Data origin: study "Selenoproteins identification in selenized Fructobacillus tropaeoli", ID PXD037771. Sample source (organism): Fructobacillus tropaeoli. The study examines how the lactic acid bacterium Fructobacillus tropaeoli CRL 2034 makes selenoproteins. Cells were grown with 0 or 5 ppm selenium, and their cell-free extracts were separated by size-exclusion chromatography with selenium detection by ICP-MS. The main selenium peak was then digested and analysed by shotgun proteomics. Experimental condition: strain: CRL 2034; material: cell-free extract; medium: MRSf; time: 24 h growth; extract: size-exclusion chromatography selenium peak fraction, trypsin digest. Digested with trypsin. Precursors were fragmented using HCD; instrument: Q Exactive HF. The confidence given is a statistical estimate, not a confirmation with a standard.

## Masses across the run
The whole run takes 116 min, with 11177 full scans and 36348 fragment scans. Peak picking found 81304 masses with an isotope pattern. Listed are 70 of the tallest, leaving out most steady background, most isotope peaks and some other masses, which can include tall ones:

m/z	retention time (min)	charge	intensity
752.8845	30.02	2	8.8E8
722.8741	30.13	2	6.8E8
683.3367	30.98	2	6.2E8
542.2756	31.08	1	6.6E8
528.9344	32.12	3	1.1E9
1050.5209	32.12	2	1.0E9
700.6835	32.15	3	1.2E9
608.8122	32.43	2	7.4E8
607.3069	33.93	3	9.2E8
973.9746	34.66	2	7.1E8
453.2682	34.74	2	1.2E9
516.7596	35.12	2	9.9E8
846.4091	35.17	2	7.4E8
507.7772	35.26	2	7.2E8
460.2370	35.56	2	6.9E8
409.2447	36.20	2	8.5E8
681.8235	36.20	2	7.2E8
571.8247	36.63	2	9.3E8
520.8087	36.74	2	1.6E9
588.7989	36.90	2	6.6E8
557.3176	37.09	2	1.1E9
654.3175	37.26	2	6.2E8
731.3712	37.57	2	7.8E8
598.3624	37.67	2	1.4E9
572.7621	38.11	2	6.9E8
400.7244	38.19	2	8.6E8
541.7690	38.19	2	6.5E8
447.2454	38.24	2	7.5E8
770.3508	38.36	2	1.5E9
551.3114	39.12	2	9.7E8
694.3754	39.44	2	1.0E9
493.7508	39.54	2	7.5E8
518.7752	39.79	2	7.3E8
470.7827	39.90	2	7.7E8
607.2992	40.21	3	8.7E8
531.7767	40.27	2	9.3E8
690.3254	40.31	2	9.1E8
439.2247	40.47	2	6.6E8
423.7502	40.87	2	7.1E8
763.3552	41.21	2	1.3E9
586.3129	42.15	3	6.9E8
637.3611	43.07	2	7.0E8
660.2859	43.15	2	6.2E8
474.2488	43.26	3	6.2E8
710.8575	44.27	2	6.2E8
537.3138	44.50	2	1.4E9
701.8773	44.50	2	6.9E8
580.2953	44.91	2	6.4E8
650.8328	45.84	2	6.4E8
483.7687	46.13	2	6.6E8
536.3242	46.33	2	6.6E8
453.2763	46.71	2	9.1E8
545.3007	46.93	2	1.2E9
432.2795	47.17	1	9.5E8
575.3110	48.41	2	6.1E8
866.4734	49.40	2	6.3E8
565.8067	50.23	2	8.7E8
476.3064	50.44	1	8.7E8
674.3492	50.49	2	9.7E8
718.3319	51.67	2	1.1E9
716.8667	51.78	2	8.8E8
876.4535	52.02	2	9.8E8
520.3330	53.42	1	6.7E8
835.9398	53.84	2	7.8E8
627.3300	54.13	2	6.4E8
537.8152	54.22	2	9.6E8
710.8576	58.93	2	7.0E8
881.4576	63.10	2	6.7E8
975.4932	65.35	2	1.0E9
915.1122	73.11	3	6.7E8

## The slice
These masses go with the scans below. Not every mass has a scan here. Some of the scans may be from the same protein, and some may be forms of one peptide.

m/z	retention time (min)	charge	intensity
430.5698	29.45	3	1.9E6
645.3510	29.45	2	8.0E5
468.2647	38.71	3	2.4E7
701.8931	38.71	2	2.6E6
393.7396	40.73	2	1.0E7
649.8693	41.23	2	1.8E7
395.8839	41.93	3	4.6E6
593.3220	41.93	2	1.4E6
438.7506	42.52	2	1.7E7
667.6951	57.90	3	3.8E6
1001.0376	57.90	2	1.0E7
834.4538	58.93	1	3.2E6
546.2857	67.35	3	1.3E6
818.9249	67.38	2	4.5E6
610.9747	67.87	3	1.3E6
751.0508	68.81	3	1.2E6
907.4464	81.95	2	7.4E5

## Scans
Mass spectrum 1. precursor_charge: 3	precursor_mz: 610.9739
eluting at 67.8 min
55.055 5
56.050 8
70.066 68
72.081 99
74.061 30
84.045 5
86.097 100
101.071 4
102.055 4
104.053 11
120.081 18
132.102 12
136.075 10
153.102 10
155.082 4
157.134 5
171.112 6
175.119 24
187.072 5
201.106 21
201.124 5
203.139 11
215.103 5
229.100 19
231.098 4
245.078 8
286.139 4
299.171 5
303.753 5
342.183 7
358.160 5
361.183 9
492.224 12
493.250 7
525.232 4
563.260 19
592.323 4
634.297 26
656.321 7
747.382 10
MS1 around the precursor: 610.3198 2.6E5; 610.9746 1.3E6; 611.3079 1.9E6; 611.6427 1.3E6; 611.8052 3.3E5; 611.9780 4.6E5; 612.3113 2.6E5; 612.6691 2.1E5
Possible identities:
* QAVDELVTPMLAAMADR: 0.99
Source protein: Phosphoribosylamine--glycine ligase (purD, A0A3F3H1I1)
Ions assigned: 86.097 (L/I immonium), 72.081 (V immonium), 70.066 (P immonium), 74.061 (T immonium), 634.297 (y6), 175.119 (y1), 201.106 (int PM-CO), 563.260 (y5), 229.100 (int PM), 492.224 (y4), 104.053 (M immonium), 747.382 (y7), 361.183 (y3), 245.078 (int DE), 342.183 (int PML), 656.321 (b6), 171.112 (int AV), 201.124 (int VT), 358.160 (int DEL), 84.045 (E-H2O immonium), 215.103 (int VD), 299.171 (b3), 187.072 (int AD), 286.139 (int AVD), 525.232 (b5-H2O), 101.071 (a1), 102.055 (E immonium)

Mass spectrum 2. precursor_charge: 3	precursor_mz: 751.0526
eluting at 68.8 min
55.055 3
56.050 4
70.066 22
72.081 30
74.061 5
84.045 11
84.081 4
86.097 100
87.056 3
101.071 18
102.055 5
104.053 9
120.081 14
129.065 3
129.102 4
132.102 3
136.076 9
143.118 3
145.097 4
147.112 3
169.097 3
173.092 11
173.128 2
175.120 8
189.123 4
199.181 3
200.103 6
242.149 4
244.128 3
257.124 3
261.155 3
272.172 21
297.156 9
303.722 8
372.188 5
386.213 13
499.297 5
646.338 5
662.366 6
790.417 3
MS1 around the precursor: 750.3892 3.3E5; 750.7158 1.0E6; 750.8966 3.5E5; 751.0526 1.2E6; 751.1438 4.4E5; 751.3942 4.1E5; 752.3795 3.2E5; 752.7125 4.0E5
Possible identities:
* TAAQMYGSPAQLLQQYLNPR isolated at M+1: 0.90
Source protein: Uncharacterized membrane-anchored protein (R53137_KAKDMLNK_01403, A0ABN9YXT7)
Ions assigned: 86.097 (L/I immonium), 70.066 (P immonium), 272.172 (y2), 101.071 (Q immonium), 386.213 (y3), 173.092 (b2), 84.045 (Q-NH3 immonium), 136.076 (Y immonium), 104.053 (M immonium), 297.156 (int PAQ), 175.120 (y1), 662.366 (y5), 200.103 (int AQ), 499.297 (y4), 74.061 (a1), 372.188 (b4), 242.149 (int QL), 145.097 (a2), 244.128 (b3), 790.417 (y6), 87.056 (N immonium), 169.097 (int PA), 257.124 (int QQ)

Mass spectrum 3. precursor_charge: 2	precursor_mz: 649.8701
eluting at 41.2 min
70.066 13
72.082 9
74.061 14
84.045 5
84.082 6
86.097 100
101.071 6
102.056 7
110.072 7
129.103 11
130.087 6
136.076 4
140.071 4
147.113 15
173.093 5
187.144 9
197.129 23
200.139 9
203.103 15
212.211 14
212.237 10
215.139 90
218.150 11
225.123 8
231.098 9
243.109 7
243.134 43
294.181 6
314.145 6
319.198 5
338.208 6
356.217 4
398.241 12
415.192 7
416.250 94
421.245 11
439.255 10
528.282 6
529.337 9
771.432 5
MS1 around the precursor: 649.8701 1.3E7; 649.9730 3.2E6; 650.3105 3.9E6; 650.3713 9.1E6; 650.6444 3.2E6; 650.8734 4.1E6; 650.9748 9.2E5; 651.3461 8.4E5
Possible identities:
* EILTANQIPTAK: 0.99
Source protein: Phosphoribosylamine--glycine ligase (purD, A0A3F3H1I1)
Ions assigned: 86.097 (L/I immonium), 416.250 (y4), 215.139 (a2), 243.134 (b2), 147.113 (y1), 74.061 (T immonium), 70.066 (P immonium), 398.241 (y4-H2O), 129.103 (y1-H2O), 218.150 (y2), 439.255 (b4-H2O), 529.337 (y5), 200.139 (y2-H2O), 225.123 (b2-H2O), 243.109 (int NQ), 415.192 (int TANQ), 102.056 (a1), 314.145 (int ANQ), 101.071 (Q immonium), 338.208 (b3-H2O), 84.082 (K-NH3 immonium), 130.087 (y1-NH3), 771.432 (y7), 84.045 (E-H2O immonium), 319.198 (y3), 173.093 (int TA), 356.217 (b3)

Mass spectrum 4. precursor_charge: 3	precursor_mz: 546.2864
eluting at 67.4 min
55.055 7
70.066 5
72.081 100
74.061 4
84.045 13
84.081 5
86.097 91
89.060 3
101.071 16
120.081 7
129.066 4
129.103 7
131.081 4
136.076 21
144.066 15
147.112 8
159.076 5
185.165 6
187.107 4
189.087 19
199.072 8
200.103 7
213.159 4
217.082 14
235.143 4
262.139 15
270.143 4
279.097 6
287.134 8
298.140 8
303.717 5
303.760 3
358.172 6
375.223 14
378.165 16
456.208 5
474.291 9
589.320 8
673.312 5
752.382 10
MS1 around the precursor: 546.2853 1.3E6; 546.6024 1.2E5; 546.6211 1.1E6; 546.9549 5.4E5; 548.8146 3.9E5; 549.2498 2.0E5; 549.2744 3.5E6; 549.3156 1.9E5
Possible identities:
* DTVSAQALVYDVLDK: 0.99
Source protein: Phosphoribosylamine--glycine ligase (purD, A0A3F3H1I1)
Ions assigned: 72.081 (V immonium), 86.097 (L/I immonium), 136.076 (Y immonium), 189.087 (a2), 101.071 (Q immonium), 378.165 (int VYD), 262.139 (y2), 217.082 (b2), 375.223 (y3), 84.045 (Q-NH3 immonium), 752.382 (y6), 474.291 (y4), 147.112 (y1), 199.072 (b2-H2O), 589.320 (y5), 287.134 (int SAQ), 298.140 (b3-H2O), 129.103 (y1-H2O), 200.103 (int AQ), 358.172 (int SAQA), 279.097 (int YD), 185.165 (int LV-CO), 159.076 (int SA), 84.081 (K-NH3 immonium), 673.312 (b7), 456.208 (b5-H2O), 187.107 (int VS), 213.159 (int LV), 131.081 (int SA-CO), 74.061 (y1++)

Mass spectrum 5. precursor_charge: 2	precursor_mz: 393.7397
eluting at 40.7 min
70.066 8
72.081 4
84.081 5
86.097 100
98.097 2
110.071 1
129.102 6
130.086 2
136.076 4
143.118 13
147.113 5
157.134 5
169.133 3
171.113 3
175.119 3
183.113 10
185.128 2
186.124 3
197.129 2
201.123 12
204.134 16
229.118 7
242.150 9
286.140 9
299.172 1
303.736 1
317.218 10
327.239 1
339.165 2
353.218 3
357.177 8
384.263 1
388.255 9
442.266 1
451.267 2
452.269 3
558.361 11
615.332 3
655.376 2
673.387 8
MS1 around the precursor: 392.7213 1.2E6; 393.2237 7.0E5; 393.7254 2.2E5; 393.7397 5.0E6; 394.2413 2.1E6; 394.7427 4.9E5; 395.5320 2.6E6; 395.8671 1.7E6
Possible identities:
* LDGLALGK: 0.99
Source protein: Phosphoribosylamine--glycine ligase (purD, A0A3F3H1I1)
Ions assigned: 86.097 (L/I immonium), 204.134 (y2), 143.118 (int GL-CO), 201.123 (a2), 558.361 (y6), 317.218 (y3), 286.140 (b3), 242.150 (int GLA), 388.255 (y4), 357.177 (int DGLA), 673.387 (y7), 229.118 (b2), 129.102 (y1-H2O), 84.081 (K-NH3 immonium), 157.134 (int LA-CO), 147.113 (y1), 171.113 (int GL), 186.124 (y2-H2O), 130.086 (y1-NH3), 185.128 (int LA), 655.376 (y7-H2O)

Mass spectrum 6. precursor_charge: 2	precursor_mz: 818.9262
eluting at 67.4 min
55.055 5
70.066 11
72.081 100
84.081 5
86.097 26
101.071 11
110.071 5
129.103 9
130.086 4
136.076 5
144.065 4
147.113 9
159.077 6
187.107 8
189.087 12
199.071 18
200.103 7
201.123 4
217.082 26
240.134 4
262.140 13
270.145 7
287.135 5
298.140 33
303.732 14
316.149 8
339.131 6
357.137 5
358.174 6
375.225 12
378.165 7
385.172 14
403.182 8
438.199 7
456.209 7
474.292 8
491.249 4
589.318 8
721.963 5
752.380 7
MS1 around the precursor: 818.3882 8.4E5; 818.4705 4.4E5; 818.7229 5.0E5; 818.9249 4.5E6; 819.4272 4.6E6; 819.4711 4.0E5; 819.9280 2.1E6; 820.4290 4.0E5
Same neutral mass as scan 4, in a different charge state and at about the same time. The peaks in common include scan 4's b2, y1, y2, y3, y4, y5 and y6.
Possible identities:
* DTVSAQALVYDVLDK: 0.99
Source protein: Phosphoribosylamine--glycine ligase (purD, A0A3F3H1I1)
Ions assigned: 72.081 (V immonium), 298.140 (b3-H2O), 217.082 (b2), 86.097 (L/I immonium), 199.071 (b2-H2O), 385.172 (b4-H2O), 262.140 (y2), 375.225 (y3), 189.087 (a2), 101.071 (Q immonium), 147.113 (y1), 129.103 (y1-H2O), 403.182 (b4), 187.107 (int VS), 316.149 (b3), 474.292 (y4), 589.318 (y5), 378.165 (int VYD), 456.209 (b5-H2O), 752.380 (y6), 200.103 (int AQ), 358.174 (int SAQA), 159.077 (int SA), 287.135 (int SAQ), 136.076 (Y immonium), 84.081 (K-NH3 immonium), 491.249 (int LVYD), 201.123 (int TV), 130.086 (y1-NH3)

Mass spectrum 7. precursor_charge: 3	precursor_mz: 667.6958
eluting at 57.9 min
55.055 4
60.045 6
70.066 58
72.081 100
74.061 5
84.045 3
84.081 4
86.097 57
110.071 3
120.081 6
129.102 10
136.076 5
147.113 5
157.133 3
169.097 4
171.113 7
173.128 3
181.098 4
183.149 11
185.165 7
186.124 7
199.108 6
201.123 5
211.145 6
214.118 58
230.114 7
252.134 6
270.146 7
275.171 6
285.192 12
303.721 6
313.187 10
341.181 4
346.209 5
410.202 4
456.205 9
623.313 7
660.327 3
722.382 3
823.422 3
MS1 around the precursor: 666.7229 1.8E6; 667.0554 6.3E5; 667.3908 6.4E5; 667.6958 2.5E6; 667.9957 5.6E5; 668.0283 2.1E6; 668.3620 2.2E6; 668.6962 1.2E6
Possible identities:
* GGVVPTAADLSPLTVNYAGAK: 0.90
Source protein: Phosphoribosylamine--glycine ligase (purD, A0A3F3H1I1)
Ions assigned: 72.081 (V immonium), 214.118 (b3), 70.066 (P immonium), 86.097 (L/I immonium), 285.192 (a4), 183.149 (int PL-CO), 129.102 (y1-H2O), 313.187 (b4), 456.205 (int PTAAD), 623.313 (y6), 171.113 (int PT-CO), 186.124 (a3), 270.146 (int PTA), 60.045 (S immonium), 199.108 (int PT), 275.171 (y3), 252.134 (int PTA-H2O), 211.145 (int PL), 74.061 (y1++), 346.209 (y4), 136.076 (Y immonium), 147.113 (y1), 201.123 (y2-NH3), 181.098 (int PT-H2O), 341.181 (int PTAA), 84.081 (K-NH3 immonium), 823.422 (y8), 722.382 (y7)

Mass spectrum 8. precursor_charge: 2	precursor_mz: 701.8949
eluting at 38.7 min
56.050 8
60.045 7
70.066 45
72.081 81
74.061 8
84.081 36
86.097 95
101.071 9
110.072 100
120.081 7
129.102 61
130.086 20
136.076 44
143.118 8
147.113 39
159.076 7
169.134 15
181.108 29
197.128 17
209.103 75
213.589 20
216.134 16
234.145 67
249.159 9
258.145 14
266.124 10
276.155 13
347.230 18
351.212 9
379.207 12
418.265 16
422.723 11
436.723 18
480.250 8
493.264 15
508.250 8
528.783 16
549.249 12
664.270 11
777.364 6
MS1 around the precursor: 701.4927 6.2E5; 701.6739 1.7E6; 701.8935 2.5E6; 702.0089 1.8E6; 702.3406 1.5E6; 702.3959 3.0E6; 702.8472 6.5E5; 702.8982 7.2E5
Possible identities:
* HAGLEHGGILAISK: 0.99
Source protein: Uncharacterized membrane-anchored protein (R53137_KAKDMLNK_01403, A0ABN9YXT7)
Ions assigned: 110.072 (H immonium), 86.097 (L/I immonium), 209.103 (b2), 234.145 (y2), 129.102 (y1-H2O), 147.113 (y1), 84.081 (K-NH3 immonium), 181.108 (a2), 130.086 (y1-NH3), 347.230 (y3), 436.723 (b9++), 216.134 (y2-H2O), 418.265 (y4), 528.783 (b11++), 493.264 (b10++), 379.207 (b4), 266.124 (b3), 351.212 (a4), 508.250 (b5), 60.045 (S immonium)

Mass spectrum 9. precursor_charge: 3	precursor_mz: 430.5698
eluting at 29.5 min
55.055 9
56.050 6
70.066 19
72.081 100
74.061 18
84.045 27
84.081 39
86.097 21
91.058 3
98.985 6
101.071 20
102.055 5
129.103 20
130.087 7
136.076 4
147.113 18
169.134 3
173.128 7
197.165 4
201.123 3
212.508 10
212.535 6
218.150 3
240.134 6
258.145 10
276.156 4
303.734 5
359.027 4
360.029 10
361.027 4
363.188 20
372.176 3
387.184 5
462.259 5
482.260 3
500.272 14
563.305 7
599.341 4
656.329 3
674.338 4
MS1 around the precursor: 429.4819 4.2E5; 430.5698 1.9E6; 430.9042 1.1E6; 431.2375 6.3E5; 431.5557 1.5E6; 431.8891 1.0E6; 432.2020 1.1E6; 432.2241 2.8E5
Possible identities:
* KEEIVQTVSEK: 0.99
Source protein: Uncharacterized membrane-anchored protein (R53137_KAKDMLNK_01403, A0ABN9YXT7)
Ions assigned: 72.081 (V immonium), 84.081 (K-NH3 immonium), 84.045 (E-H2O immonium), 86.097 (L/I immonium), 363.188 (y3), 101.071 (Q immonium), 129.103 (y1-H2O), 74.061 (y1++), 147.113 (y1), 500.272 (b4), 258.145 (b2), 130.087 (y1-NH3), 563.305 (y5), 173.128 (int TV-CO), 240.134 (b2-H2O), 102.055 (E immonium), 462.259 (y4), 387.184 (b3), 674.338 (y6-NH3), 276.156 (y2), 599.341 (b5), 201.123 (int TV), 372.176 (int EEI), 482.260 (b4-H2O)

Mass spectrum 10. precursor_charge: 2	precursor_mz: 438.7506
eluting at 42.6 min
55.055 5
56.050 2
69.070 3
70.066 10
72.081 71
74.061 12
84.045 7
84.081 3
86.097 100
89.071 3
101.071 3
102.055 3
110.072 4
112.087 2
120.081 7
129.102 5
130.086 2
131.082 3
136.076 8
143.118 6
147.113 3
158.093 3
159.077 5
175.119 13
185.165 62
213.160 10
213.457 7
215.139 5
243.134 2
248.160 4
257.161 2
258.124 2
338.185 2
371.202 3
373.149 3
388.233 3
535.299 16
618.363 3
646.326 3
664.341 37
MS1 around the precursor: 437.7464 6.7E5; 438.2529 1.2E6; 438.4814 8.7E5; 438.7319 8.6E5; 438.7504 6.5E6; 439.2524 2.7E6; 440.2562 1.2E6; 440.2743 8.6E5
Possible identities:
* VIEFNVR: 0.99
Source protein: Phosphoribosylamine--glycine ligase (purD, A0A3F3H1I1)
Ions assigned: 86.097 (L/I immonium), 72.081 (V immonium), 185.165 (a2), 664.341 (y5), 535.299 (y4), 175.119 (y1), 213.160 (b2), 120.081 (F immonium), 84.045 (E-H2O immonium), 215.139 (int IE-CO), 371.202 (y3-NH3), 646.326 (y5-H2O), 388.233 (y3), 158.093 (y1-NH3), 102.055 (E immonium), 112.087 (R-NH3 immonium), 243.134 (int IE), 257.161 (y2-NH3)

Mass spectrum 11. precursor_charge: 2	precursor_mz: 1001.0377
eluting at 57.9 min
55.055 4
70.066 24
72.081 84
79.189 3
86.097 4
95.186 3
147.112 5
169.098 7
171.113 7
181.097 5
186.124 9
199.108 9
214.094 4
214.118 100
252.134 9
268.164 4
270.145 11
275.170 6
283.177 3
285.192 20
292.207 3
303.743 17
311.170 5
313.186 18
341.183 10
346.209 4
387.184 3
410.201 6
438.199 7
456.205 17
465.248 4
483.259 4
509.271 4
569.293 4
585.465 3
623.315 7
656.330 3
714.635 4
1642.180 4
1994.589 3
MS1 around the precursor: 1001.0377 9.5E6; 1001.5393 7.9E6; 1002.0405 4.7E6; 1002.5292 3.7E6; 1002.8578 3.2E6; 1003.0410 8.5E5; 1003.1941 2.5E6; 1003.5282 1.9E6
The same neutral mass as scan 7, in a different charge state and at about the same time. Shared peaks include that scan's b3, b4, y1, y3, y4 and y6.
Possible identities:
* GGVVPTAADLSPLTVNYAGAK: 0.90
Source protein: Phosphoribosylamine--glycine ligase (purD, A0A3F3H1I1)
Ions assigned: 214.118 (b3), 72.081 (V immonium), 70.066 (P immonium), 285.192 (a4), 313.186 (b4), 456.205 (int PTAAD), 270.145 (int PTA), 341.183 (int PTAA), 199.108 (int PT), 186.124 (a3), 252.134 (int PTA-H2O), 623.315 (y6), 171.113 (int PT-CO), 275.170 (y3), 181.097 (int PT-H2O), 147.112 (y1), 509.271 (y5), 346.209 (y4), 569.293 (int PTAADL), 86.097 (L/I immonium), 387.184 (int ADLS)

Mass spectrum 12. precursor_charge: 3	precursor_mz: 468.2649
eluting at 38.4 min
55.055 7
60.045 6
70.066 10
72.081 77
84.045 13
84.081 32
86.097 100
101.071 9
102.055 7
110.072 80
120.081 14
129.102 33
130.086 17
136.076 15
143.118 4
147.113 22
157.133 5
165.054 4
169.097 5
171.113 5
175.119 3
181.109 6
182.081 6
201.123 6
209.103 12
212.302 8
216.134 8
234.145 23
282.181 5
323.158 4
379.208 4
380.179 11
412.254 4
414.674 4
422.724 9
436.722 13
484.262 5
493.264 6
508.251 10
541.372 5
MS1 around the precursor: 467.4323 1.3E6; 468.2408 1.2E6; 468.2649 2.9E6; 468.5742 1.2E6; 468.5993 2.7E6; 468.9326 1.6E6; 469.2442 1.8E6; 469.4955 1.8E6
The same neutral mass as scan 8, at another charge and at about the same time. Shared peaks include scan 8's b2, b4, b5, b9++, b10++, y1 and y2.
Possible identities:
* HAGLEHGGILAISK: 0.99
Source protein: Uncharacterized membrane-anchored protein (R53137_KAKDMLNK_01403, A0ABN9YXT7)
Ions assigned: 86.097 (L/I immonium), 110.072 (H immonium), 129.102 (y1-H2O), 84.081 (K-NH3 immonium), 234.145 (y2), 147.113 (y1), 130.086 (y1-NH3), 84.045 (E-H2O immonium), 436.722 (b9++), 209.103 (b2), 380.179 (b8++), 508.251 (b5), 216.134 (y2-H2O), 102.055 (E immonium), 493.264 (b10++), 181.109 (a2), 201.123 (y4-NH3++), 60.045 (S immonium), 484.262 (b10-H2O++), 171.113 (int GL), 143.118 (int GL-CO), 323.158 (b6++), 379.208 (b4)

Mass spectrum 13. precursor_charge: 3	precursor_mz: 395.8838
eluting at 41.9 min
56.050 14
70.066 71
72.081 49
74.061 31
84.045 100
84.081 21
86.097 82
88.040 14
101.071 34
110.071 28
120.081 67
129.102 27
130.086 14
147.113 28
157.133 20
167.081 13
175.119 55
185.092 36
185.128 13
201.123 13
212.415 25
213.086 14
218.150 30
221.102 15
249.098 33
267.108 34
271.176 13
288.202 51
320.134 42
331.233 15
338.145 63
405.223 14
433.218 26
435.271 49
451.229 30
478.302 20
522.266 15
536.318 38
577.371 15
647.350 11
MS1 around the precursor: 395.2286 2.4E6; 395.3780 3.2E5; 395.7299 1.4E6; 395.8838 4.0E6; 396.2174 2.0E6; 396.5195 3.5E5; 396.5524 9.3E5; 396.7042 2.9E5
Possible identities:
* EHALAQTFLR: 0.99
Source protein: Phosphoribosylamine--glycine ligase (purD, A0A3F3H1I1)
Ions assigned: 84.045 (E-H2O immonium), 86.097 (L/I immonium), 120.081 (F immonium), 338.145 (b3), 175.119 (y1), 288.202 (y2), 435.271 (y3), 320.134 (b3-H2O), 536.318 (y4), 267.108 (b2), 101.071 (Q immonium), 249.098 (b2-H2O), 74.061 (T immonium), 451.229 (b4), 110.071 (H immonium), 433.218 (b4-H2O), 157.133 (int AL-CO), 522.266 (b5), 271.176 (y2-NH3), 185.128 (int AL), 647.350 (y5-NH3)

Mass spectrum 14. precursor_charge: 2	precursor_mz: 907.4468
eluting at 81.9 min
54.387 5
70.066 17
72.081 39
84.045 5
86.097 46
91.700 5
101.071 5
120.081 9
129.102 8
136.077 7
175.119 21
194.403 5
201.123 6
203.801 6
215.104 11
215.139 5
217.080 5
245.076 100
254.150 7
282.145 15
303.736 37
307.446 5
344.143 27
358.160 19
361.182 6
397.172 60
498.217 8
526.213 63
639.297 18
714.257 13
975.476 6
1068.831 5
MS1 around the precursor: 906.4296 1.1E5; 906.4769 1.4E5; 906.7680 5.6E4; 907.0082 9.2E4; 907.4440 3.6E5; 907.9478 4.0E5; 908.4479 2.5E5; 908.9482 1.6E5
Compared with scan 1, the neutral mass is about 17.02 Da lighter. Recurring here: that scan's y1 and y3. Moved by the same mass: scan 1's b3 to 282.145, b6 to 639.297.
Possible identities:
* (pyro)-QAVDELVTPMLAAMADR: 0.90
Source protein: Phosphoribosylamine--glycine ligase (purD, A0A3F3H1I1)
Ions assigned: 245.076 (int DE), 526.213 (b5), 397.172 (b4), 86.097 (L/I immonium), 72.081 (V immonium), 344.143 (int VDE), 175.119 (y1), 358.160 (int DEL), 639.297 (b6), 70.066 (P immonium), 282.145 (b3), 215.104 (int VD), 498.217 (a5), 254.150 (a3), 201.123 (int VT), 975.476 (y9), 361.182 (y3), 217.080 (int DE-CO), 101.071 (Q immonium), 84.045 (a1)

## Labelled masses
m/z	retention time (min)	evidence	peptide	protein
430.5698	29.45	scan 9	KEEIVQTVSEK	Uncharacterized membrane-anchored protein (A0ABN9YXT7)
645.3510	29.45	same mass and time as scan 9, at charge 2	KEEIVQTVSEK	Uncharacterized membrane-anchored protein (A0ABN9YXT7)
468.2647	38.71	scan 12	HAGLEHGGILAISK	Uncharacterized membrane-anchored protein (A0ABN9YXT7)
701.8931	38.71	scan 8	HAGLEHGGILAISK	Uncharacterized membrane-anchored protein (A0ABN9YXT7)
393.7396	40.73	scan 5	LDGLALGK	purD
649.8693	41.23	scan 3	EILTANQIPTAK	purD
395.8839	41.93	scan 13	EHALAQTFLR	purD
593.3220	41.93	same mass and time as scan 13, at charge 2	EHALAQTFLR	purD
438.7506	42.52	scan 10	VIEFNVR	purD
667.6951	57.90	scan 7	GGVVPTAADLSPLTVNYAGAK	purD
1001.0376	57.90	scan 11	GGVVPTAADLSPLTVNYAGAK	purD
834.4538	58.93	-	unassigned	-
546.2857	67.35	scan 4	DTVSAQALVYDVLDK	purD
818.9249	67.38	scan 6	DTVSAQALVYDVLDK	purD
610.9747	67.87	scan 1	QAVDELVTPMLAAMADR	purD
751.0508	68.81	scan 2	TAAQMYGSPAQLLQQYLNPR isolated at M+1	Uncharacterized membrane-anchored protein (A0ABN9YXT7)
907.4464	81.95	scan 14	(pyro)-QAVDELVTPMLAAMADR	purD

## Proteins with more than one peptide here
- Scans 1, 3, 4, 5, 6, 7, 10, 11, 13 and 14: 7 peptides of Phosphoribosylamine--glycine ligase (purD, A0A3F3H1I1). These scans cover residues 13-22, 110-121, 146-153, 243-259, 280-286, 343-363 and 385-399 of its 420 residues.
- Scans 2, 8, 9 and 12: 3 peptides of Uncharacterized membrane-anchored protein (R53137_KAKDMLNK_01403, A0ABN9YXT7). These scans cover residues 34-44, 54-73 and 208-221 of its 235 residues.